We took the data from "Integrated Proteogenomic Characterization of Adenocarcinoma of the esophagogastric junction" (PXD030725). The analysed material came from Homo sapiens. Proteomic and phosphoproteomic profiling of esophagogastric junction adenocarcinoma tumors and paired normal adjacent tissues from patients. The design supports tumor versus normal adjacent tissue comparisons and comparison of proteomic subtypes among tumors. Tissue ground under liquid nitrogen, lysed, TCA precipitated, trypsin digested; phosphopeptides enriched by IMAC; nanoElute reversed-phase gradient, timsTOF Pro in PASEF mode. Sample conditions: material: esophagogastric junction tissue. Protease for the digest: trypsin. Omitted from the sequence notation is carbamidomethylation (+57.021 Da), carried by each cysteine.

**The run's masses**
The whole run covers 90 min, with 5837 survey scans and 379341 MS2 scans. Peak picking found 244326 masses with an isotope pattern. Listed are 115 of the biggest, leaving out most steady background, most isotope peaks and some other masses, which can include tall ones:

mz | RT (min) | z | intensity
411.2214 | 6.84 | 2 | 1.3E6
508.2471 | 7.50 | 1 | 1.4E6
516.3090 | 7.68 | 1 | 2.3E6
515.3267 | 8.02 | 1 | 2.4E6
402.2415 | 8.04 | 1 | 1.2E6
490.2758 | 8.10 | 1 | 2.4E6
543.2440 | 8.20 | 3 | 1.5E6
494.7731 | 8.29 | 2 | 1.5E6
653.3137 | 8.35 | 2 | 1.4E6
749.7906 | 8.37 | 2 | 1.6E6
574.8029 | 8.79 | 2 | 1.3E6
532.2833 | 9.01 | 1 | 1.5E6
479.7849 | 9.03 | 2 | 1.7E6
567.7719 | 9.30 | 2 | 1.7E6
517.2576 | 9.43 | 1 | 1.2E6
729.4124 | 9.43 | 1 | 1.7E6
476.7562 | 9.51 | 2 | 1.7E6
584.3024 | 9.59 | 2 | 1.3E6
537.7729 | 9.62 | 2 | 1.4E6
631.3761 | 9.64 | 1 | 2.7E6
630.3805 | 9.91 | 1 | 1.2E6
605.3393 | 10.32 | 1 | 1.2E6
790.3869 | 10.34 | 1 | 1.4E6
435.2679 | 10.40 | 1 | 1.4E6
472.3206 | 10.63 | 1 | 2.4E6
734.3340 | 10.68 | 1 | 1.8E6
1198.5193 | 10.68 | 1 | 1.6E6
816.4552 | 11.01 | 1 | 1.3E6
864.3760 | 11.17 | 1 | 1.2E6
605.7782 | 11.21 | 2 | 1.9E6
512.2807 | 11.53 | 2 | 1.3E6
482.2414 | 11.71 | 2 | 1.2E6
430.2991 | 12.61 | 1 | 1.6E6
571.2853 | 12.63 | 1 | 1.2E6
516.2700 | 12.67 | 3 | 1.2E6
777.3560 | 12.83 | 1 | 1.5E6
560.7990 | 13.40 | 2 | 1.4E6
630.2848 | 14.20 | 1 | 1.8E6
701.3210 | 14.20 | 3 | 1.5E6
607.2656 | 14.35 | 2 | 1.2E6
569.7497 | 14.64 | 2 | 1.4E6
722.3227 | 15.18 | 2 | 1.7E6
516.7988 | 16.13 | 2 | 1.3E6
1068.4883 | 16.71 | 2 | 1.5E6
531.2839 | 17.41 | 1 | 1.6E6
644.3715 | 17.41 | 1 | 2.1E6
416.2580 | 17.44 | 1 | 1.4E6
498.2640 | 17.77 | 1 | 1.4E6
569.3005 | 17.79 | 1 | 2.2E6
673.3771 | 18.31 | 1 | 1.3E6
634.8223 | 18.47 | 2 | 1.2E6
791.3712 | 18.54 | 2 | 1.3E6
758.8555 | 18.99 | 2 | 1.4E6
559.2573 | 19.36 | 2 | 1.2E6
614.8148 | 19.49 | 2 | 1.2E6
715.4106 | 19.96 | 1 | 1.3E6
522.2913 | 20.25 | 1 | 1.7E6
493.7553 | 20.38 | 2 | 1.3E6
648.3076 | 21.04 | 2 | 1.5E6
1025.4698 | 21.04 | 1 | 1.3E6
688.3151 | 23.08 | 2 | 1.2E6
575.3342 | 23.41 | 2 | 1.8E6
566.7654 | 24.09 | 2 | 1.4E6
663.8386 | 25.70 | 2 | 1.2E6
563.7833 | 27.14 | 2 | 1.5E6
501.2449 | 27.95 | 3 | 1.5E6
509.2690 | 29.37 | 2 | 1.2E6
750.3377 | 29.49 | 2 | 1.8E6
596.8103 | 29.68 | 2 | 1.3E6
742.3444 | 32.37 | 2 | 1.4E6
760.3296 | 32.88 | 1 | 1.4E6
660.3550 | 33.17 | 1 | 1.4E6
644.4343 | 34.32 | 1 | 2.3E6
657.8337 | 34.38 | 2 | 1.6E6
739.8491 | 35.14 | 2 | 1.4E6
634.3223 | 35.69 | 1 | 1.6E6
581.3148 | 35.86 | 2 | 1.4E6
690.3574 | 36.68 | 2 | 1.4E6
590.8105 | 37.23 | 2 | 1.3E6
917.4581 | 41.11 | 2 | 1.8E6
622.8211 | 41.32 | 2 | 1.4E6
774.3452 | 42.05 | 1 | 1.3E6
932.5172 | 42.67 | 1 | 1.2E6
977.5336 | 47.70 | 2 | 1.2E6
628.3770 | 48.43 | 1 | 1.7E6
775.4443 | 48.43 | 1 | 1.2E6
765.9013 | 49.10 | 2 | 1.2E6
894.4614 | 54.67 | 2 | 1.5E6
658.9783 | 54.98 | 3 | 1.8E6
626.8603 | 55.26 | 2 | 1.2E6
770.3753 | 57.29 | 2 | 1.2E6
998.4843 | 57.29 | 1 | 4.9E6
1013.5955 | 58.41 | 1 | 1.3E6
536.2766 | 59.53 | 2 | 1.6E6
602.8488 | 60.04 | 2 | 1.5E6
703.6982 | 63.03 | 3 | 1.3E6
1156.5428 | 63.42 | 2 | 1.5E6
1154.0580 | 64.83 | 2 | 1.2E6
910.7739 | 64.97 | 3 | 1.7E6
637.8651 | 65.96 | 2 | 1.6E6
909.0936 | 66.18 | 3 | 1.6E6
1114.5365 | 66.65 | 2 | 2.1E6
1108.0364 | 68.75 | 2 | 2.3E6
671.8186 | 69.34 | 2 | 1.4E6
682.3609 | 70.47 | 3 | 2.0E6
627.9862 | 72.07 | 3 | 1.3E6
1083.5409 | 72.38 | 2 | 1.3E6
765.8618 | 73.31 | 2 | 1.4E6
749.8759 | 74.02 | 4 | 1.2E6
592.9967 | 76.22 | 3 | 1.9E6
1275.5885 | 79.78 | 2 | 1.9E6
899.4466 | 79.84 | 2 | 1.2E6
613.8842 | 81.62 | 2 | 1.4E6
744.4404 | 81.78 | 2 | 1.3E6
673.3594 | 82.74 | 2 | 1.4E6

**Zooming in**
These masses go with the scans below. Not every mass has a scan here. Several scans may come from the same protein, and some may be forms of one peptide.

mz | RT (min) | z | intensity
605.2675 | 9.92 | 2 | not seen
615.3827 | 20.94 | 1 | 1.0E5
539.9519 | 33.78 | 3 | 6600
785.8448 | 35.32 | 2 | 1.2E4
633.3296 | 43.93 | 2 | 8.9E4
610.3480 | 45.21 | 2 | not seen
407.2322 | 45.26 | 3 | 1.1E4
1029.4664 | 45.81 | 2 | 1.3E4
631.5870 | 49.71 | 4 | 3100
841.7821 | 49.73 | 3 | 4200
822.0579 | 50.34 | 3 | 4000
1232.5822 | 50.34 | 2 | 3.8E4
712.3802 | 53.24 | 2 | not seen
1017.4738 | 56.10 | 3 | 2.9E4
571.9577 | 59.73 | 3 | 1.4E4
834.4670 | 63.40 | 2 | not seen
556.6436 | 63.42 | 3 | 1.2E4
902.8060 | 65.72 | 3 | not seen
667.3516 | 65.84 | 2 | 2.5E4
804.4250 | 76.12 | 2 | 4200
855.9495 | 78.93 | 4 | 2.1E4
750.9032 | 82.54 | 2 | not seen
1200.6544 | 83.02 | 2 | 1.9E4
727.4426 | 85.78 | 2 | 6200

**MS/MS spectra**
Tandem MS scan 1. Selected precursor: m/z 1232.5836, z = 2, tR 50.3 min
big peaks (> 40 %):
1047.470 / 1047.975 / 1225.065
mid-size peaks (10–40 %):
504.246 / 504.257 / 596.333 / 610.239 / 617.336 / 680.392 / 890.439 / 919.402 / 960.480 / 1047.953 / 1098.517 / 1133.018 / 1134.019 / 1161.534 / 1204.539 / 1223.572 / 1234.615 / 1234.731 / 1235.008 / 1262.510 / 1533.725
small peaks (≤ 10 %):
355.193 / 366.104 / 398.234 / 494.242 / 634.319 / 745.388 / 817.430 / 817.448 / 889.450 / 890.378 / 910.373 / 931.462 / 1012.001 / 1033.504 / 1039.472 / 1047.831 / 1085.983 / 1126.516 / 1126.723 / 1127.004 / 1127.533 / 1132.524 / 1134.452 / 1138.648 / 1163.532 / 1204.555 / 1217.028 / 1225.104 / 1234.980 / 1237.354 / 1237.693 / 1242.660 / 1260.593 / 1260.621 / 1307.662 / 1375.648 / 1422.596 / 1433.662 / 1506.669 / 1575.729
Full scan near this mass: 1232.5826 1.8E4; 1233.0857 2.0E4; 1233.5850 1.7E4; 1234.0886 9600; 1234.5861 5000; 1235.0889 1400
Marked peaks:
  504.257 y5
  617.336 y6
  745.388 y7
  889.450 y9
  960.480 y10
  1204.555 y12
  1533.725 y15
  1047.470 y20^2
  1132.524 y22^2
  596.333 b6
  931.462 b9
  1161.534 b11
  1260.621 b12
  1375.648 b13
  1575.729 b15
  1223.572 precursor-H2O^2
  1047.975 y20^2+i
  1133.018 y22^2+i
Best hit: ISGLPQGYDTEVDEAGSQLSGGQR (prob. 99%)
Protein: Antigen peptide transporter 1 (TAP1, Q03518)

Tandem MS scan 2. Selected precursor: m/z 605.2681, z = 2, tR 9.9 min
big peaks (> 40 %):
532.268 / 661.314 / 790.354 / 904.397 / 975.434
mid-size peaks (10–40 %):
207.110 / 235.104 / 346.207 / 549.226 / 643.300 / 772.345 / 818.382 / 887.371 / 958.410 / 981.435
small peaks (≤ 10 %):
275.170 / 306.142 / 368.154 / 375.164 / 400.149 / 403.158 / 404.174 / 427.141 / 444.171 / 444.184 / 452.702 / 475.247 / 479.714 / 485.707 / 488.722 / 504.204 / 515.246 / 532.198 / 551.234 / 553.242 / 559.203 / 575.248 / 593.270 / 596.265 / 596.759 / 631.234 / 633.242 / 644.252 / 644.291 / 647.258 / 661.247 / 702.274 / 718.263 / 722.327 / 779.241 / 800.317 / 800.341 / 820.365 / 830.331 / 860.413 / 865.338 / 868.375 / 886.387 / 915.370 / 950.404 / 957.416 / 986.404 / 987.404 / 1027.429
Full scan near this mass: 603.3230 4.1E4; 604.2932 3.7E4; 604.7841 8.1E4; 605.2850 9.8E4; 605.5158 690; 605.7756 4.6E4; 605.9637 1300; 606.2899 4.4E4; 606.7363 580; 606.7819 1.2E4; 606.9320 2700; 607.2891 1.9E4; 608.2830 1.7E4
Marked peaks:
  275.170 y2
  346.207 y3
  475.247 y4
  532.268 y5
  661.314 y6
  790.354 y7
  904.397 y8
  452.702 y8^2
  975.434 y9
  235.104 b2
  306.142 b3
  549.226 b5
  515.246 y5-NH3
  643.300 y6-H2O
  644.291 y6-NH3
  772.345 y7-H2O
  886.387 y8-H2O
  887.371 y8-NH3
  444.184 y8-NH3^2
  957.416 y9-H2O
  958.410 y9-NH3
  553.242 y10-NH3^2
  403.158 b4-NH3
  532.198 b5-NH3
  661.247 b6-NH3
  718.263 b7-NH3
  207.110 a2
  596.265 precursor-H2O^2
  596.759 precursor-NH3^2
  444.171 internal ANEE
Best hit: SFANEEGEAQK (prob. 99%)
Protein: Antigen peptide transporter 1 (TAP1, Q03518)

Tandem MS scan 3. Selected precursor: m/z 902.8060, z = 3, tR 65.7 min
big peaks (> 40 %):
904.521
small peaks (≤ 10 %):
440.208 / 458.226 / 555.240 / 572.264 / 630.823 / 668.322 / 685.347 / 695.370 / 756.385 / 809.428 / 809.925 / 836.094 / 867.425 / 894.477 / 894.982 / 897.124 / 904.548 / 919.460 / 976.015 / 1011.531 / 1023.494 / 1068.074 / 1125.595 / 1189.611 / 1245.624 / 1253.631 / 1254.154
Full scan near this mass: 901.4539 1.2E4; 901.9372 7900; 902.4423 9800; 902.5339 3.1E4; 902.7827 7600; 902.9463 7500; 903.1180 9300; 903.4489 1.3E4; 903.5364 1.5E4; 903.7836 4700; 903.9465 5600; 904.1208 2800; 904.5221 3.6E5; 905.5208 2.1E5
Marked peaks:
  630.823 y12^2
  809.428 y15^2
  894.477 y17^2
  976.015 y18^2
  1011.531 y19^2
  1068.074 y20^2
  1189.611 y22^2
  1253.631 y23^2
  836.094 y23^3
  458.226 b4
  572.264 b5
  685.347 b6
  756.385 b7
  919.460 b8
  440.208 b4-H2O
  555.240 b5-NH3
  668.322 b6-NH3
  897.124 precursor-NH3^3
  809.925 y15^2+i
  894.982 y17^2+i
Best hit: SLQENIAYGLTQKPTMEEITAAAVK (prob. 90%)
Protein: Antigen peptide transporter 1 (TAP1, Q03518)

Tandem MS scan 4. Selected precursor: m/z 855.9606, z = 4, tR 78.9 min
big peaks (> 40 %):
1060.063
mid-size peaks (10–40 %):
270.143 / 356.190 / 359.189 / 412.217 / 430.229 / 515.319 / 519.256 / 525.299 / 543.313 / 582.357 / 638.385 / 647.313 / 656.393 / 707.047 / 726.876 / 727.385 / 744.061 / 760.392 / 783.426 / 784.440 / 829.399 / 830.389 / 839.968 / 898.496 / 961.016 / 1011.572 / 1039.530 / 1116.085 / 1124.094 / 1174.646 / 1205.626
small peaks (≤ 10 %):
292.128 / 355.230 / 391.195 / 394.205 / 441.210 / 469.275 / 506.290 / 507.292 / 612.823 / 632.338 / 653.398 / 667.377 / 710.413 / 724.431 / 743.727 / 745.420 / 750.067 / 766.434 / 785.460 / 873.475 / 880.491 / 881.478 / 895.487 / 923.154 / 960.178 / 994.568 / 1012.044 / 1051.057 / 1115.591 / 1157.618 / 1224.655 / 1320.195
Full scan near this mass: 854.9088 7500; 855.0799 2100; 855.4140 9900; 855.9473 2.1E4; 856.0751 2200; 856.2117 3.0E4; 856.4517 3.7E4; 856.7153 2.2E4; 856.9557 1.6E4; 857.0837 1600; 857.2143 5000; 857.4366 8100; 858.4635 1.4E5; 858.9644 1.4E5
Marked peaks:
  829.399 y6
  1039.530 y8
  1224.655 y10
  612.823 y10^2
  726.876 y12^2
  783.426 y13^2
  839.968 y14^2
  961.016 y17^2
  1060.063 y19^2
  707.047 y19^3
  1124.094 y20^2
  1205.626 y21^2
  960.178 y25^3
  359.189 b4
  430.229 b5
  543.313 b6
  656.393 b7
  898.496 b9
  1011.572 b10
  1174.646 b11
  895.487 y15-NH3^2
  1051.057 y19-H2O^2
  1115.591 y20-NH3^2
  270.143 b3-H2O
  412.217 b5-H2O
  525.299 b6-H2O
  638.385 b7-H2O
  766.434 b8-H2O
  880.491 b9-H2O
  881.478 b9-NH3
  994.568 b10-NH3
  1157.618 b11-NH3
  515.319 a6
  292.128 internal YQ
  356.190 internal LQN
  391.195 internal NLY
  441.210 internal PTGGQ
  469.275 internal LLQN
  519.256 internal QNLY
  1116.085 y20-NH3^2+i
Best hit: STVAALLQNLYQPTGGQLLLDGKPLPQYEHR (prob. 99%)
Protein: Antigen peptide transporter 1 (TAP1, Q03518)

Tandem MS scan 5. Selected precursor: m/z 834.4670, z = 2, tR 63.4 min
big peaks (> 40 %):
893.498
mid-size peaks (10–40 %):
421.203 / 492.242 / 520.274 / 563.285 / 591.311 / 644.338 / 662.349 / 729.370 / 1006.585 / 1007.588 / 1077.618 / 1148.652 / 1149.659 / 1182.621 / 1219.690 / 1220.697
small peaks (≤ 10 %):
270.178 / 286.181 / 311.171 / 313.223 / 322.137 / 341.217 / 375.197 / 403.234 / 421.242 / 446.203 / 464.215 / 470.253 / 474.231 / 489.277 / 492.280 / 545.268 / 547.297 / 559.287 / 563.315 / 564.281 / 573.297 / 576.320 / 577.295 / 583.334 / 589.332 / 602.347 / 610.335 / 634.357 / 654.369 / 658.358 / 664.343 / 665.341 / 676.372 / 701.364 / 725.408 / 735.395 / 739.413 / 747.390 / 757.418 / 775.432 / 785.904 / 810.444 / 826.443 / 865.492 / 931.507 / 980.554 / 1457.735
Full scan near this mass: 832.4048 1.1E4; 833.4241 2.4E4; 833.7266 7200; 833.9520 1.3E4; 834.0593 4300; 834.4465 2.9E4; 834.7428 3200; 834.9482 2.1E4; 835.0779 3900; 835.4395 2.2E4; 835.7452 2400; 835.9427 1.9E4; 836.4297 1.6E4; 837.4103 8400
Marked peaks:
  470.253 y3
  583.334 y4
  654.369 y5
  725.408 y6
  893.498 y8
  1006.585 y9
  1077.618 y10
  1148.652 y11
  1219.690 y12
  735.395 y14^2
  520.274 b5
  591.311 b6
  662.349 b7
  775.432 b8
  573.297 b6-H2O
  644.338 b7-H2O
  757.418 b8-H2O
  492.280 a5
  563.315 a6
  634.357 a7
  311.171 internal PAAA
  322.137 internal SYA
  610.335 internal PAAALW
  1007.588 y9+i
  1149.659 y11+i
  1220.697 y12+i
Best hit: VVSYAAALPAAALWHK (prob. 99%)
Protein: Antigen peptide transporter 1 (TAP1, Q03518)

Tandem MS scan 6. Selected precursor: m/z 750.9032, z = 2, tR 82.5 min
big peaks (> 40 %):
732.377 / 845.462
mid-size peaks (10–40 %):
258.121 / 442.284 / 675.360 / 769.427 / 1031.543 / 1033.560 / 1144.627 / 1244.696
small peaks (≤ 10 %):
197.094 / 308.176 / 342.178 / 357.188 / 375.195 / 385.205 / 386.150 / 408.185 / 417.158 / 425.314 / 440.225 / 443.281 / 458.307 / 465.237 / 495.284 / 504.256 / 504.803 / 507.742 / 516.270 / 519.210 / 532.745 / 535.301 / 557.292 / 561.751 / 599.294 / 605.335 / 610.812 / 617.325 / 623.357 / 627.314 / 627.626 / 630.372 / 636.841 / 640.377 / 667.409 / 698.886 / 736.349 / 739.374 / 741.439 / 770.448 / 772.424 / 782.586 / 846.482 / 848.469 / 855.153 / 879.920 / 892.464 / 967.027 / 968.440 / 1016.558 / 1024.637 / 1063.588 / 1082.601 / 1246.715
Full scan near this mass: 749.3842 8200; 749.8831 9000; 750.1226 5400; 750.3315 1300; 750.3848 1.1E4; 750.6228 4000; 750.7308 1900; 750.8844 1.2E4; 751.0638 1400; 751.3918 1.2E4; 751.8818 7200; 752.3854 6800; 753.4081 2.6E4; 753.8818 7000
Marked peaks:
  675.360 y6
  732.377 y7
  845.462 y8
  1031.543 y9
  516.270 y9^2
  1144.627 y10
  258.121 b2
  357.188 b3
  769.427 b6
  741.439 a6
Best hit: WAVLWLGACGVLR (prob. 99%)
Protein: Antigen peptide transporter 1 (TAP1, Q03518)

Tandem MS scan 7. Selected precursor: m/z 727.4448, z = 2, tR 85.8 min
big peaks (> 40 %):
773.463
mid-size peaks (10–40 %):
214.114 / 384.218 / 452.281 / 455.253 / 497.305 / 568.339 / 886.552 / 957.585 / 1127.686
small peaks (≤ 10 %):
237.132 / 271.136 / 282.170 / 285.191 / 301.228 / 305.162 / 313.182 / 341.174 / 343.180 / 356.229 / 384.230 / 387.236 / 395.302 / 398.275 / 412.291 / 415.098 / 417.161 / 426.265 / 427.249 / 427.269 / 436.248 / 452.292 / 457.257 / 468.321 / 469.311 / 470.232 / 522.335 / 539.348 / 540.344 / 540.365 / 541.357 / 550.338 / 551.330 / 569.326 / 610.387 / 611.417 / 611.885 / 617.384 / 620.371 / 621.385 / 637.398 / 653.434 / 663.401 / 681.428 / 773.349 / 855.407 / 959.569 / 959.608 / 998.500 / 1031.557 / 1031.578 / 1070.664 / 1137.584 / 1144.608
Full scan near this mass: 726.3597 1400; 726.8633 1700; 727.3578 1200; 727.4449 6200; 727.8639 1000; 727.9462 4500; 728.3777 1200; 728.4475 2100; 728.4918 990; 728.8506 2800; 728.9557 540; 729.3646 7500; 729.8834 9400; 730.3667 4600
Marked peaks:
  773.463 y7
  387.236 y7^2
  886.552 y8
  957.585 y9
  1070.664 y10
  1127.686 y11
  214.114 b3
  384.218 b5
  497.305 b6
  568.339 b7
  681.428 b8
  305.162 y2-NH3
  550.338 b7-H2O
  356.229 a5
  469.311 a6
  540.344 a7
  653.434 a8
  452.281 internal PGLAL
Best hit: AAALGLALPGLALFR (prob. 90%)
Protein: Antigen peptide transporter 1 (TAP1, Q03518)

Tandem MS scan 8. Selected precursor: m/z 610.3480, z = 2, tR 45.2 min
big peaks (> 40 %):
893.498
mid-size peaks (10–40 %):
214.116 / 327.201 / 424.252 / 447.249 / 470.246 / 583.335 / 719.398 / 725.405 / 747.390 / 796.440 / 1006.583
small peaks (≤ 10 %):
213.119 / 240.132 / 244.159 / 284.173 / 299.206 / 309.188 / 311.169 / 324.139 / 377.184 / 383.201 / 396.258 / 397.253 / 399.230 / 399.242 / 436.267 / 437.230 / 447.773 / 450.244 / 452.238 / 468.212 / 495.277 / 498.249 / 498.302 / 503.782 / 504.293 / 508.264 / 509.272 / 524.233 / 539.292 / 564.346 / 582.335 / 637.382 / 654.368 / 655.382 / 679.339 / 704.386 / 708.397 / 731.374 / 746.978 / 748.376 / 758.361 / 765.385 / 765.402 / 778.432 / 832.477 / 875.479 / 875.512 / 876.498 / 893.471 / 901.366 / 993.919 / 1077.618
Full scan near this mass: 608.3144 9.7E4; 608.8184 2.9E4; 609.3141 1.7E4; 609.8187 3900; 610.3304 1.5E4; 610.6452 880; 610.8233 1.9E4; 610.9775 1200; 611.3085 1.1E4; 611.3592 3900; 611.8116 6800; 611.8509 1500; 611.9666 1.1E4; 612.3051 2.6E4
Compared with scan 5, the neutral mass is about 448.24 Da lighter. Recurring here: that scan's y3, y4, y5, y6, y8, y9 and y10. Shifted by that mass: scan 5's b7 to 214.116 (b3 here), b8 to 327.201 (b4 here).
Marked peaks:
  284.173 y2
  470.246 y3
  583.335 y4
  654.368 y5
  725.405 y6
  796.440 y7
  893.498 y8
  447.249 y8^2
  1006.583 y9
  1077.618 y10
  214.116 b3
  327.201 b4
  424.252 b5
  452.238 y3-H2O
  495.277 y9-NH3^2
  309.188 b4-H2O
  299.206 a4
  396.258 a5
  240.132 internal PAA
  311.169 internal PAAA
  437.230 internal LWH
  508.264 internal ALWH
Best hit: AAALPAAALWHK (prob. 99%)
Protein: Antigen peptide transporter 1 (TAP1, Q03518)

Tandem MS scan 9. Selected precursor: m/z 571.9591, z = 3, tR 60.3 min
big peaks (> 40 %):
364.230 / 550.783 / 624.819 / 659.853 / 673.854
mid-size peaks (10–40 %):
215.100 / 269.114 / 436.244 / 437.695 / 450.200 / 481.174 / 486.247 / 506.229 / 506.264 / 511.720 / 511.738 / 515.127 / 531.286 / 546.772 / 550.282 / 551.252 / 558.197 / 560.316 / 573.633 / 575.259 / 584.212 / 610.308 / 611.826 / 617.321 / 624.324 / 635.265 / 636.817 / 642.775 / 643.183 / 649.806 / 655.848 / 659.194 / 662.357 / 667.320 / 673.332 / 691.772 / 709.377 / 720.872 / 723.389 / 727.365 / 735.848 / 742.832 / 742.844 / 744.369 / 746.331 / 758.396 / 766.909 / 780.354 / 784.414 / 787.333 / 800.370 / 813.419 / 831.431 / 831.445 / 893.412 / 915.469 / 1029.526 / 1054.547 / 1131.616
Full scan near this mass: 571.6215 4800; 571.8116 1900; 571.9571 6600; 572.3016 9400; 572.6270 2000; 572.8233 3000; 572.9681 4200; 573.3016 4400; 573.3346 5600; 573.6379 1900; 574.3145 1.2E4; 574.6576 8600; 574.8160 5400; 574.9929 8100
Marked peaks:
  269.114 y2
  744.369 y13^2
  364.230 b3
  831.431 b7
  1029.526 b9
  550.783 b10^2
  624.324 b11^2
  673.854 b12^2
  723.389 b13^2
  766.909 b14^2
  813.419 b7-H2O
  506.264 b9-H2O^2
Best hit: LLHWGSHPTAFVVSY (prob. 99%)
Protein: Antigen peptide transporter 1 (TAP1, Q03518)

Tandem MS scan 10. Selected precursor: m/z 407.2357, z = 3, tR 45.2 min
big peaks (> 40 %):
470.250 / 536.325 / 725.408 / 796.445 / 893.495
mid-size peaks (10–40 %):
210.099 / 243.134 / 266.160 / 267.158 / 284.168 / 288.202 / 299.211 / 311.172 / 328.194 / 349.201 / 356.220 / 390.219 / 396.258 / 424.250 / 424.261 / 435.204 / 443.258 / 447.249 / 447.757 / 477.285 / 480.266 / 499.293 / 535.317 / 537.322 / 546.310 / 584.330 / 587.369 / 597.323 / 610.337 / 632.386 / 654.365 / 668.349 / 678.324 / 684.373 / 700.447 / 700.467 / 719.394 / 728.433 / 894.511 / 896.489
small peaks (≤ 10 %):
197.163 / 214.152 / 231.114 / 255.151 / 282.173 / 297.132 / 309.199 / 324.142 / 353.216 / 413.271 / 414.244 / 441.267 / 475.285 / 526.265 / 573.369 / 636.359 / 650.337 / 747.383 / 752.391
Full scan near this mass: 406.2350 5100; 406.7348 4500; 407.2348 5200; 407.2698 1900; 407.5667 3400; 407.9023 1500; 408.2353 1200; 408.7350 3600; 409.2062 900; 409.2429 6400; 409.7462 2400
Same neutral mass as scan 8, in a different charge state and at about the same time. The peaks in common include that scan's b5, y2, y3, y5, y6, y7, y8 and y8^2.
Marked peaks:
  284.168 y2
  470.250 y3
  654.365 y5
  725.408 y6
  796.445 y7
  893.495 y8
  447.249 y8^2
  424.250 b5
  266.160 y2-H2O
  390.219 y7-NH3^2
  477.285 b6-H2O
  396.258 a5
  311.172 internal PAAA
  353.216 internal AALP
Best hit: AAALPAAALWHK (prob. 99%)
Protein: Antigen peptide transporter 1 (TAP1, Q03518)

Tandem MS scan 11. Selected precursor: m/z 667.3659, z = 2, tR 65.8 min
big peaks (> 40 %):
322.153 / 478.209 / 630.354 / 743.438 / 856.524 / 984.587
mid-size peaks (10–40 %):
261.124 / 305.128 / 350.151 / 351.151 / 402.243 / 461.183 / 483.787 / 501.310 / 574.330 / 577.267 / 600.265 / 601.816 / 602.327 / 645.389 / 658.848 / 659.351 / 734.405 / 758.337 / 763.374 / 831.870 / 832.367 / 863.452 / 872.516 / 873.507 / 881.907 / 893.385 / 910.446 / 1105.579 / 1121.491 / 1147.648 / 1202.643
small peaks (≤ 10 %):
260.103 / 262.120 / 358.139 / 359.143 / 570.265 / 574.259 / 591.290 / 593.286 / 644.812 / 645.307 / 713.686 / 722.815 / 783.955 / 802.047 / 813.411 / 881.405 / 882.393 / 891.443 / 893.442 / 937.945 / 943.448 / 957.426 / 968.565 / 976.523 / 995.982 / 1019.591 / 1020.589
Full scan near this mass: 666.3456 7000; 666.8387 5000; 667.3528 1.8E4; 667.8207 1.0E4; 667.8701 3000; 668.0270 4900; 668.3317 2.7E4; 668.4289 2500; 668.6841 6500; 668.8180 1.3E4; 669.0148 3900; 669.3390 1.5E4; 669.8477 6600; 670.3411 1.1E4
Marked peaks:
  402.243 y3
  501.310 y4
  630.354 y5
  743.438 y6
  856.524 y7
  984.587 y8
  1147.648 y9
  574.330 y9^2
  350.151 b2
  478.209 b3
  591.290 b4
  483.787 y8-H2O^2
  461.183 b3-NH3
  574.259 b4-NH3
  322.153 a2
  658.848 precursor-NH3^2
  659.351 precursor-NH3^2+i
Best hit: WYQLLEVQVR (prob. 99%)
Protein: Antigen peptide transporter 1 (TAP1, Q03518)

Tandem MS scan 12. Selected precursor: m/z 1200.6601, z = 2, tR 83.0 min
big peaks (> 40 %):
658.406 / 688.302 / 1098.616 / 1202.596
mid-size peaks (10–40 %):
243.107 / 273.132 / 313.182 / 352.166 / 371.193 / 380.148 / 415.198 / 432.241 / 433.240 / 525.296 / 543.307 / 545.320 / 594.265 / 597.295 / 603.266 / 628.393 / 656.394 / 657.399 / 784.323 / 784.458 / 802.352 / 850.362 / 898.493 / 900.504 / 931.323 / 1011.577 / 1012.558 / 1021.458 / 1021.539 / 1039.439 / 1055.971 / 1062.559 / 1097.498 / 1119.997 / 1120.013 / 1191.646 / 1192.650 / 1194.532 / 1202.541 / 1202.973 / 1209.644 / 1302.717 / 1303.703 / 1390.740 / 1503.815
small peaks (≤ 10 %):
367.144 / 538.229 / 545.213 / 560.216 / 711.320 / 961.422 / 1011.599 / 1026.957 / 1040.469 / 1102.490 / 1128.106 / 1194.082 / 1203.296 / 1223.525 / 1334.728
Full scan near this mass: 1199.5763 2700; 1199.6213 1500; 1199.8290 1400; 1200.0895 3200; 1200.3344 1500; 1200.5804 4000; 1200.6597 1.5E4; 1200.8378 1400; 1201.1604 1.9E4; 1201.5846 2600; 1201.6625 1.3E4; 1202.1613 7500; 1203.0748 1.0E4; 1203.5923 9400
Against scan 4, the neutral mass is about 1020.51 Da lighter. The peaks in common include that scan's b6, b7, b9 and b10.
Marked peaks:
  432.241 y4
  545.320 y5
  658.406 y6
  900.504 y9
  1098.616 y11
  543.307 b6
  656.394 b7
  784.458 b8
  898.493 b9
  1011.577 b10
  1302.717 b12
  1209.644 y12-NH3
  1012.558 y19-H2O^2
  525.296 b6-H2O
  1191.646 precursor-H2O^2
  243.107 internal GGQ
Best hit: STVAALLQNLYQPTGGQLLLDGK (prob. 90%)
Protein: Antigen peptide transporter 1 (TAP1, Q03518)

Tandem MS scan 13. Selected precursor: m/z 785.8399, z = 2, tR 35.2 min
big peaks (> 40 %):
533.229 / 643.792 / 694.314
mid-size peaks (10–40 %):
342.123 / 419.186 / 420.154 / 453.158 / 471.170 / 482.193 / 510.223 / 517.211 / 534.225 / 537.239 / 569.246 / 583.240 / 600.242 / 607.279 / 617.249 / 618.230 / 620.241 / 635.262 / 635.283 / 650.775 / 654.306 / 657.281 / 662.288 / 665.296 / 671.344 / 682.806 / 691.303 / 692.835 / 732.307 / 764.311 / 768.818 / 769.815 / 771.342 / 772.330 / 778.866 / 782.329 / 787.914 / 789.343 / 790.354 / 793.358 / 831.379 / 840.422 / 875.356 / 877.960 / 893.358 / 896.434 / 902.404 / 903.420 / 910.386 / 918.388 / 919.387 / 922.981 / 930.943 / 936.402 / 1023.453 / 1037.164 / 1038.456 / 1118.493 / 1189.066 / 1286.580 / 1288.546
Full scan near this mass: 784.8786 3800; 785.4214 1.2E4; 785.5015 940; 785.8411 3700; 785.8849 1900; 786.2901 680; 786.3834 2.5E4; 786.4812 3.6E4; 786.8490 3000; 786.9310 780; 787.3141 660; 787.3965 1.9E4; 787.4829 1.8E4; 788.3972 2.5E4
Marked peaks:
  419.186 y4
  533.229 y5
  789.343 y7
  936.402 y8
  635.262 b5
  782.329 b6
  910.386 b7
  919.387 y8-NH3
  342.123 b3-NH3
  471.170 b4-NH3
  617.249 b5-H2O
  618.230 b5-NH3
  893.358 b7-NH3
Best hit: QETEFFQQNQTGN (prob. 90%)
Protein: Antigen peptide transporter 1 (TAP1, Q03518)

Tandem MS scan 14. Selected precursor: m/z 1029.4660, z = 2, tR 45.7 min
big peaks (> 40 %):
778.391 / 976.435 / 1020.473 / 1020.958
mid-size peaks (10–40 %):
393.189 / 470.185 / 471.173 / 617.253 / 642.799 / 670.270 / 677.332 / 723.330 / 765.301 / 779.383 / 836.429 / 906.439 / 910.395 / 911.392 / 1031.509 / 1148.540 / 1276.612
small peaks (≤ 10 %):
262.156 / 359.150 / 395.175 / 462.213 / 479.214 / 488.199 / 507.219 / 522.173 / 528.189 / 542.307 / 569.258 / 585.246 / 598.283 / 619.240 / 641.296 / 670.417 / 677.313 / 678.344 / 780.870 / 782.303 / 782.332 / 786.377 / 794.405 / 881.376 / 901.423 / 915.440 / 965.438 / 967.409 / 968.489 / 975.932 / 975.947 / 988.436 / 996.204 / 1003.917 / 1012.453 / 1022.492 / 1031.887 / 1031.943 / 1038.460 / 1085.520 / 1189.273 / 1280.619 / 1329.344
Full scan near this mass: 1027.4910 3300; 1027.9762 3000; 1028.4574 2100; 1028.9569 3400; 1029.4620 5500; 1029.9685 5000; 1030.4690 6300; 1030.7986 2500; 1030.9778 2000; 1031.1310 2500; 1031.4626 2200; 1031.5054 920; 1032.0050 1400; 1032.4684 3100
Against scan 13, this peptide measures about 487.25 Da heavier. The peaks in common include that scan's b6 and b7. Shifted by that mass: scan 13's y4 to 906.439 (y8 here), y5 to 1020.473 (y9 here), y7 to 1276.612 (y11 here).
Marked peaks:
  262.156 y2
  393.189 y3
  677.332 y6
  778.391 y7
  906.439 y8
  1020.473 y9
  1148.540 y10
  1276.612 y11
  965.438 y16^2
  359.150 b3
  488.199 b4
  782.332 b6
  910.395 b7
  1038.460 b8
  470.185 b4-H2O
  471.173 b4-NH3
  617.253 b5-H2O
  765.301 b6-NH3
  1020.958 precursor-NH3^2
  911.392 b7+i
Best hit: QETEFFQQNQTGNIMSR (prob. 99%)
Protein: Antigen peptide transporter 1 (TAP1, Q03518)

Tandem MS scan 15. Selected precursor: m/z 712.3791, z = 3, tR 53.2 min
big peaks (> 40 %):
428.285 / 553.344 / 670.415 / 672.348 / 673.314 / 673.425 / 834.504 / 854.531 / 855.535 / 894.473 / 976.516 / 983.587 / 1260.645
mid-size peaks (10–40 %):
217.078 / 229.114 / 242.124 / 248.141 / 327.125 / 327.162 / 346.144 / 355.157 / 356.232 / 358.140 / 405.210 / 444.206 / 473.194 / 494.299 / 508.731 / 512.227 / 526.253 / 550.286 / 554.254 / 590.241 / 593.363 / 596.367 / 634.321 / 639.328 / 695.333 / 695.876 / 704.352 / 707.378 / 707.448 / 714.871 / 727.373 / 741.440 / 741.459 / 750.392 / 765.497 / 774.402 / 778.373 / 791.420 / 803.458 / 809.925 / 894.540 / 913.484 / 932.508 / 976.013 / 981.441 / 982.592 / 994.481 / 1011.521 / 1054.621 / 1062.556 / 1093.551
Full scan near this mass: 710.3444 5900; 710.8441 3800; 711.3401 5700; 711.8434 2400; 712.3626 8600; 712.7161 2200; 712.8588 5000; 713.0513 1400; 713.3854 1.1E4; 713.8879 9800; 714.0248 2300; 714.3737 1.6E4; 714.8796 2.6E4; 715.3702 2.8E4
Against scan 3, the neutral mass is about 571.28 Da lighter. Shared peaks include that scan's y17^2, y18^2 and y19^2.
Marked peaks:
  673.425 y7
  1062.556 y10
  1260.645 y12
  894.473 y17^2
  976.013 y18^2
  1011.521 y19^2
  405.210 b4
  913.484 y9-H2O
  750.392 y14-NH3^2
  976.516 y18^2+i
Best hit: IAYGLTQKPTMEEITAAAVK (prob. 90%)
Protein: Antigen peptide transporter 1 (TAP1, Q03518)

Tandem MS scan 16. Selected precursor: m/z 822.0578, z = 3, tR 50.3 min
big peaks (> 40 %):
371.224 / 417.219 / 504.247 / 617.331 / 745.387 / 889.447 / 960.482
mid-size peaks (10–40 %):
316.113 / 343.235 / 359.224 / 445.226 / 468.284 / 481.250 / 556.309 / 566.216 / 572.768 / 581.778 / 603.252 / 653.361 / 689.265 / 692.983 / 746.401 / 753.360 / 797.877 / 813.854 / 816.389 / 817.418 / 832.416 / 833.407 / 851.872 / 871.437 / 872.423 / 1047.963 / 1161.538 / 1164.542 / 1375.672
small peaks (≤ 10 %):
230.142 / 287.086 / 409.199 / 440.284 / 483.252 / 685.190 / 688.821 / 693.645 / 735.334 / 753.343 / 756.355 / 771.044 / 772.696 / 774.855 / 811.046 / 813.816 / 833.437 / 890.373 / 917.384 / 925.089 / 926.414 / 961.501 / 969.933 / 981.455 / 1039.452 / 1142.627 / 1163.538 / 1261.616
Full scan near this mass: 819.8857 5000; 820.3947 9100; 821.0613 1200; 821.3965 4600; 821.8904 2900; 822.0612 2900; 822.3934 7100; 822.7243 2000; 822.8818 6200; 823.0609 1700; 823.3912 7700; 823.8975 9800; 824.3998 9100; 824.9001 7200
The same neutral mass as scan 1, in a different charge state and at about the same time. The peaks in common include scan 1's b11, y5, y6, y7, y9 and y10.
Marked peaks:
  417.219 y4
  504.247 y5
  617.331 y6
  745.387 y7
  832.416 y8
  889.447 y9
  445.226 y9^2
  960.482 y10
  371.224 b4
  468.284 b5
  653.361 b7
  1161.538 b11
  871.437 y9-H2O
  872.423 y9-NH3
  926.414 y18-NH3^2
  343.235 a4
  440.284 a5
  816.389 precursor-NH3^3
  316.113 internal DEA
Best hit: ISGLPQGYDTEVDEAGSQLSGGQR (prob. 90%)
Protein: Antigen peptide transporter 1 (TAP1, Q03518)

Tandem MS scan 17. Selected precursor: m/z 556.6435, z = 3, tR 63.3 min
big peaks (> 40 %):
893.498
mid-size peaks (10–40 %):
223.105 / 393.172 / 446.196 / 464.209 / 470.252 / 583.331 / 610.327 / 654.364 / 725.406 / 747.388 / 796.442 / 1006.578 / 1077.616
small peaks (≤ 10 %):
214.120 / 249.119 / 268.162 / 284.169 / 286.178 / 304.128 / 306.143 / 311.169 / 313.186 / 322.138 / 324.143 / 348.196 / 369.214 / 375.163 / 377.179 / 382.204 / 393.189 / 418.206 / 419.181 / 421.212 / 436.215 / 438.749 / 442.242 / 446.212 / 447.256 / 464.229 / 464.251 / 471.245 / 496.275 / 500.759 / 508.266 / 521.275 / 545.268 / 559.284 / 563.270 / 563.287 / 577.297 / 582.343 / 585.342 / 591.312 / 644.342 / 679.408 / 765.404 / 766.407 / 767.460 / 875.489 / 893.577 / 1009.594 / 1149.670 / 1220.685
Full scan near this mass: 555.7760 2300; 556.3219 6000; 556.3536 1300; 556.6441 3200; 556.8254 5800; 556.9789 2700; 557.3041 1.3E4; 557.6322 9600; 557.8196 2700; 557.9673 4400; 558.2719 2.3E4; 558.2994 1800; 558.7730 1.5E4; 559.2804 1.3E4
Same neutral mass as scan 5, at another charge and at about the same time. Recurring here: that scan's b6, y3, y4, y5, y6, y8, y9 and y10.
Marked peaks:
  284.169 y2
  470.252 y3
  583.331 y4
  654.364 y5
  725.406 y6
  796.442 y7
  893.498 y8
  447.256 y8^2
  1006.578 y9
  1077.616 y10
  286.178 b3
  591.312 b6
  268.162 b3-H2O
  644.342 b7-H2O
  304.128 internal SYA-H2O
  306.143 internal YAA
  311.169 internal PAAA
  322.138 internal SYA
  324.143 internal WH
  377.179 internal YAAA
  442.242 internal AALW
  508.266 internal ALWH
Best hit: VVSYAAALPAAALWHK (prob. 99%)
Protein: Antigen peptide transporter 1 (TAP1, Q03518)

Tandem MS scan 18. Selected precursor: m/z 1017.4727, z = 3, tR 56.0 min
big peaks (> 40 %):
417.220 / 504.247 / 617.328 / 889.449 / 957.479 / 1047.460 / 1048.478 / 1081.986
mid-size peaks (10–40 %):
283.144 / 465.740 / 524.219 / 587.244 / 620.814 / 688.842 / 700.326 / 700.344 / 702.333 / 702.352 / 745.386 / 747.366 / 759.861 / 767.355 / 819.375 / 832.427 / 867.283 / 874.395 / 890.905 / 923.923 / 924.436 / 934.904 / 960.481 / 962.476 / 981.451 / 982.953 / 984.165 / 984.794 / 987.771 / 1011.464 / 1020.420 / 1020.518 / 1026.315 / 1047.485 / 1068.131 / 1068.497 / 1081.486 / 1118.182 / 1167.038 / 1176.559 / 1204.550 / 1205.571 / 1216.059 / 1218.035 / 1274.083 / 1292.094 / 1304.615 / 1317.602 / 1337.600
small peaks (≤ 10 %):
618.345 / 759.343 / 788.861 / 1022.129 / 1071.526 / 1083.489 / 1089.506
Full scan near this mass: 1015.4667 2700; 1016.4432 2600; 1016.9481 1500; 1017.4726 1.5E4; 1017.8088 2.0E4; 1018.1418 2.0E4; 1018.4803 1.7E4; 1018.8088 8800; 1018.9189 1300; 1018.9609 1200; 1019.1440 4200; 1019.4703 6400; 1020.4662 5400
Against scan 1, this peptide measures about 586.24 Da heavier. The peaks in common include that scan's y5, y6, y7, y9, y10, y12 and y20^2.
Marked peaks:
  417.220 y4
  504.247 y5
  617.328 y6
  745.386 y7
  832.427 y8
  889.449 y9
  960.481 y10
  1204.550 y12
  767.355 y15^2
  934.904 y18^2
  1047.460 y20^2
  700.344 b7
  957.479 b10
  759.343 b15^2
  874.395 b17^2
  923.923 b18^2
  981.451 b19^2
  1081.486 b21^2
  1274.083 b25^2
  1317.602 b26^2
  1071.526 y11-H2O
  1167.038 y23-H2O^2
  1337.600 b27-NH3^2
  1011.464 precursor-H2O^3
  1081.986 b21^2+i
Best hit: SGAHSFISGLPQGYDTEVDEAGSQLSGGQR (prob. 90%)
Protein: Antigen peptide transporter 1 (TAP1, Q03518)

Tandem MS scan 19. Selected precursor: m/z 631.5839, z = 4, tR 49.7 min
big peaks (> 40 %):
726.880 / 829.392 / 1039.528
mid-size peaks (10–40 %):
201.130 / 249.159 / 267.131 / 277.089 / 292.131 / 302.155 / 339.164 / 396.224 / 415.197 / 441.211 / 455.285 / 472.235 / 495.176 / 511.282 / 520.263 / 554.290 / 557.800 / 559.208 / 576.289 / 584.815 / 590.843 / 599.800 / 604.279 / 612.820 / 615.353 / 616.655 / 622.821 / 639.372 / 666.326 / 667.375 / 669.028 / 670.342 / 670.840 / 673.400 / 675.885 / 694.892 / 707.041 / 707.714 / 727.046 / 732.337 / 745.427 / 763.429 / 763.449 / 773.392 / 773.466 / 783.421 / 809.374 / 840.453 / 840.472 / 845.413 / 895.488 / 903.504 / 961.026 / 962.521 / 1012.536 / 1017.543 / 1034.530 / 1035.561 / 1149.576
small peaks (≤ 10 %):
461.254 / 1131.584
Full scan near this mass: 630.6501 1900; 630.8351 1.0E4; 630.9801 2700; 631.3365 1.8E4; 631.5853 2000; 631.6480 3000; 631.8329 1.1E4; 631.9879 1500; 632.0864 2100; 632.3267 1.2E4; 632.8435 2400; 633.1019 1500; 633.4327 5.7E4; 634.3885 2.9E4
Compared with scan 4, the neutral mass is about 897.51 Da lighter. Recurring here: that scan's y6, y8, y10^2, y12^2, y13^2, y17^2 and y19^3.
Marked peaks:
  441.211 y3
  604.279 y4
  732.337 y5
  829.392 y6
  415.197 y6^2
  1039.528 y8
  520.263 y8^2
  612.820 y10^2
  670.342 y11^2
  726.880 y12^2
  783.421 y13^2
  961.026 y17^2
  707.041 y19^3
  845.413 b8
  895.488 y15-NH3^2
  249.159 a2
  455.285 internal LLLD
  554.290 internal PTGGQL
  670.840 y11^2+i
Best hit: LYQPTGGQLLLDGKPLPQYEHR (prob. 99%)
Protein: Antigen peptide transporter 1 (TAP1, Q03518)

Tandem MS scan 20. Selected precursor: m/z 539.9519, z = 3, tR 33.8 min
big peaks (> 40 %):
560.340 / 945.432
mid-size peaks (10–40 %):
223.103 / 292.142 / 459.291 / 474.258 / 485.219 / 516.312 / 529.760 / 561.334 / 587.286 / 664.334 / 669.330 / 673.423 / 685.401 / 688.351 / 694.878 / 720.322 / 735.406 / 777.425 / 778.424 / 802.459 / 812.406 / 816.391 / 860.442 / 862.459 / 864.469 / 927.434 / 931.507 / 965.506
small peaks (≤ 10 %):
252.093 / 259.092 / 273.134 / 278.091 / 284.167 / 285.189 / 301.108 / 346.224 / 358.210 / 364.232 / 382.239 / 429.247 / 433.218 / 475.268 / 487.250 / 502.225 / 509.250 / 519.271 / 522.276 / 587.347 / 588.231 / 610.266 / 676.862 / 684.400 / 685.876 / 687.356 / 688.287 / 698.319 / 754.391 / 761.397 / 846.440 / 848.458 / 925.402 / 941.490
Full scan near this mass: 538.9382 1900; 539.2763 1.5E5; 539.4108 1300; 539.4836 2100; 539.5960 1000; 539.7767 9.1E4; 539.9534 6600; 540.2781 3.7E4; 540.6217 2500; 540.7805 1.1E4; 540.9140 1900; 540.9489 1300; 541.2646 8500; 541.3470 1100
Marked peaks:
  459.291 y5
  560.340 y6
  673.423 y7
  802.459 y8
  931.507 y9
  694.878 y13^2
  358.210 b3
  687.356 b6
  816.391 b7
  945.432 b8
  529.760 b9^2
  685.876 y13-H2O^2
  669.330 b6-H2O
  588.231 internal PTMEE
Best hit: TQKPTMEEITAAAVK (prob. 99%)
Protein: Antigen peptide transporter 1 (TAP1, Q03518)

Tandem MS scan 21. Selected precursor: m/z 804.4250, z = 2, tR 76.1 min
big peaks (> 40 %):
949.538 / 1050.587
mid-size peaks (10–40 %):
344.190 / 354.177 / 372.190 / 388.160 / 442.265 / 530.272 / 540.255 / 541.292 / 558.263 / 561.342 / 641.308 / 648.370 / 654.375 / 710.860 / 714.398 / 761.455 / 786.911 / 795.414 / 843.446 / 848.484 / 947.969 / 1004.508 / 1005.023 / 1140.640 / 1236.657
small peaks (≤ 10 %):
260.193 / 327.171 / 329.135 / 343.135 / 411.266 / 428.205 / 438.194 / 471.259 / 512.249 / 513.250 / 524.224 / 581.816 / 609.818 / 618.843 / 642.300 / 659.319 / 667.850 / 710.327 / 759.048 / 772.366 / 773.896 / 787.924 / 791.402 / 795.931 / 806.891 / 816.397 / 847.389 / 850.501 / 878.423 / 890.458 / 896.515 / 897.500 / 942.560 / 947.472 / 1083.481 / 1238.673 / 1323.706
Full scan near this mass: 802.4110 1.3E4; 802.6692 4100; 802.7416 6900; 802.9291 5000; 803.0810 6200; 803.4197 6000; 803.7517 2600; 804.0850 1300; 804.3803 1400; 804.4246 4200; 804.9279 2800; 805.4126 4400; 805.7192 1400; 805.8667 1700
Marked peaks:
  260.193 y2
  561.342 y5
  648.370 y6
  761.455 y7
  848.484 y8
  949.538 y9
  1050.587 y10
  1236.657 y11
  618.843 y11^2
  1323.706 y12
  372.190 b4
  558.263 b5
  659.319 b6
  847.389 b8
  710.860 y13-NH3^2
  354.177 b4-H2O
  540.255 b5-H2O
  641.308 b6-H2O
  642.300 b6-NH3
  344.190 a4
  530.272 a5
  795.414 precursor-H2O^2
  388.160 internal NSW
Best hit: AVNSWTTSISGMLLK (prob. 99%)
Protein: Antigen peptide transporter 1 (TAP1, Q03518)

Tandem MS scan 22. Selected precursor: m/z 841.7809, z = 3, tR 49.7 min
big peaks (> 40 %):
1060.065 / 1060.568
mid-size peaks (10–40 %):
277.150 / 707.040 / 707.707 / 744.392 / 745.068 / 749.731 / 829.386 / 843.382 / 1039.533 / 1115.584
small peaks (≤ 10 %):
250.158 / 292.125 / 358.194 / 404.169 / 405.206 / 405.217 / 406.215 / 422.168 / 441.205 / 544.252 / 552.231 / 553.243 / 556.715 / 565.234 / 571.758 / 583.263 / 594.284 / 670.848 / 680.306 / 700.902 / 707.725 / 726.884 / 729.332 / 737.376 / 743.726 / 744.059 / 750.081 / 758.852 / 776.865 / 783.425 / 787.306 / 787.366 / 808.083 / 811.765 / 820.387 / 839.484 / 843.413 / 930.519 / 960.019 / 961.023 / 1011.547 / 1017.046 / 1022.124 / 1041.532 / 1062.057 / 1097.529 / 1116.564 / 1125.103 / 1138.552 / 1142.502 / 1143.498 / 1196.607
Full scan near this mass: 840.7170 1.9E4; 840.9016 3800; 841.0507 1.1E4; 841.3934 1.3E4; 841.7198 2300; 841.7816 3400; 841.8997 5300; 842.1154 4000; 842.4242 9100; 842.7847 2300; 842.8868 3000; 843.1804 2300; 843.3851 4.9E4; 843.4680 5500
The same neutral mass as scan 19, at another charge and at about the same time. Recurring here: that scan's y6, y8, y12^2, y13^2 and y17^2.
Marked peaks:
  829.386 y6
  1039.533 y8
  726.884 y12^2
  783.425 y13^2
  961.023 y17^2
  1011.547 y18^2
  1060.065 y19^2
  749.731 y20^3
  277.150 b2
  405.217 b3
  1115.584 y20-NH3^2
  1196.607 y21-H2O^2
  1060.568 y19^2+i
Best hit: LYQPTGGQLLLDGKPLPQYEHR (prob. 90%)
Protein: Antigen peptide transporter 1 (TAP1, Q03518)

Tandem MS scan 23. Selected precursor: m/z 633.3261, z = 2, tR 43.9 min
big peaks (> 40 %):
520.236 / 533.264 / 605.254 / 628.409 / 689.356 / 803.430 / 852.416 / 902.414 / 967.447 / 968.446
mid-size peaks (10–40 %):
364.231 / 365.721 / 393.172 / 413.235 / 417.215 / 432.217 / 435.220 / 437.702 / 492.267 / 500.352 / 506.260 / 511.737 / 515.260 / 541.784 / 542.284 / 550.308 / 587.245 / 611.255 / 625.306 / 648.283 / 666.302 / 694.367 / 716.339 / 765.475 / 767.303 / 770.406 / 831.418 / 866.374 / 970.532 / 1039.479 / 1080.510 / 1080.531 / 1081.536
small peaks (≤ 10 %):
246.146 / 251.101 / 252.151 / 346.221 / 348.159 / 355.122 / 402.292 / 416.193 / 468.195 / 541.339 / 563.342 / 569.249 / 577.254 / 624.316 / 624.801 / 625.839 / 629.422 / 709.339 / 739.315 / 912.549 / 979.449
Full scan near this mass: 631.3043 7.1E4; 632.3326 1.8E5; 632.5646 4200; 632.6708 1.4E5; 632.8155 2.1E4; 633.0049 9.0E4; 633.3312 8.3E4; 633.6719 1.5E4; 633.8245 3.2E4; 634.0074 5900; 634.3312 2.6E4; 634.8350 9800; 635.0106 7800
Marked peaks:
  435.220 y4
  716.339 y7
  902.414 y8
  1039.479 y9
  520.236 y9^2
  364.231 b3
  550.308 b4
  694.367 b6
  831.418 b7
  515.260 b9^2
  417.215 y4-H2O
  346.221 b3-H2O
  506.260 b9-H2O^2
  541.784 b10-H2O^2
  803.430 a7
  624.316 precursor-H2O^2
  624.801 precursor-NH3^2
  468.195 internal HWGS
  542.284 b10-H2O^2+i
Best hit: LLHWGSHPTAF (prob. 99%)
Protein: Antigen peptide transporter 1 (TAP1, Q03518)

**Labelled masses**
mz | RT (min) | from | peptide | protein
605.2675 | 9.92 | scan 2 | SFANEEGEAQK | TAP1
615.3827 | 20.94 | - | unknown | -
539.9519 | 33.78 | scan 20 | TQKPTMEEITAAAVK | TAP1
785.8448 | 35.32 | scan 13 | QETEFFQQNQTGN | TAP1
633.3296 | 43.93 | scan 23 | LLHWGSHPTAF | TAP1
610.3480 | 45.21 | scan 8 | AAALPAAALWHK | TAP1
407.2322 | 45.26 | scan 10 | AAALPAAALWHK | TAP1
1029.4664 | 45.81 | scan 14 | QETEFFQQNQTGNIMSR | TAP1
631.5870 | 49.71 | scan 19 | LYQPTGGQLLLDGKPLPQYEHR | TAP1
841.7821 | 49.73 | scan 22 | LYQPTGGQLLLDGKPLPQYEHR | TAP1
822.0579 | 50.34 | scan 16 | ISGLPQGYDTEVDEAGSQLSGGQR | TAP1
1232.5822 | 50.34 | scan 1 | ISGLPQGYDTEVDEAGSQLSGGQR | TAP1
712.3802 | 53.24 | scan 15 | IAYGLTQKPTMEEITAAAVK | TAP1
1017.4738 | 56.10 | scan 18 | SGAHSFISGLPQGYDTEVDEAGSQLSGGQR | TAP1
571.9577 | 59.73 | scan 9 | LLHWGSHPTAFVVSY | TAP1
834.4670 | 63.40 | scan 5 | VVSYAAALPAAALWHK | TAP1
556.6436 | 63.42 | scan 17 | VVSYAAALPAAALWHK | TAP1
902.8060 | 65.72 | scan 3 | SLQENIAYGLTQKPTMEEITAAAVK | TAP1
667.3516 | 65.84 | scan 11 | WYQLLEVQVR | TAP1
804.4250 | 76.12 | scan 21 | AVNSWTTSISGMLLK | TAP1
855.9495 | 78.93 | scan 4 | STVAALLQNLYQPTGGQLLLDGKPLPQYEHR | TAP1
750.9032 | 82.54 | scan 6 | WAVLWLGACGVLR | TAP1
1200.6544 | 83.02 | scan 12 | STVAALLQNLYQPTGGQLLLDGK | TAP1
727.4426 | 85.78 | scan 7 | AAALGLALPGLALFR | TAP1

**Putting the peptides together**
- Scans 1, 2, 3, 4, 5, 6, 7, 8, 9, 10, 11, 12, 13, 14, 15, 16, 17, 18, 19, 20, 21, 22 and 23: 19 peptides of Antigen peptide transporter 1 (TAP1, Q03518). These scans cover residues 65-77, 100-114, 130-156, 271-287, 348-357, 379-389, 409-423, 545-575 and 594-648 of its 748 residues.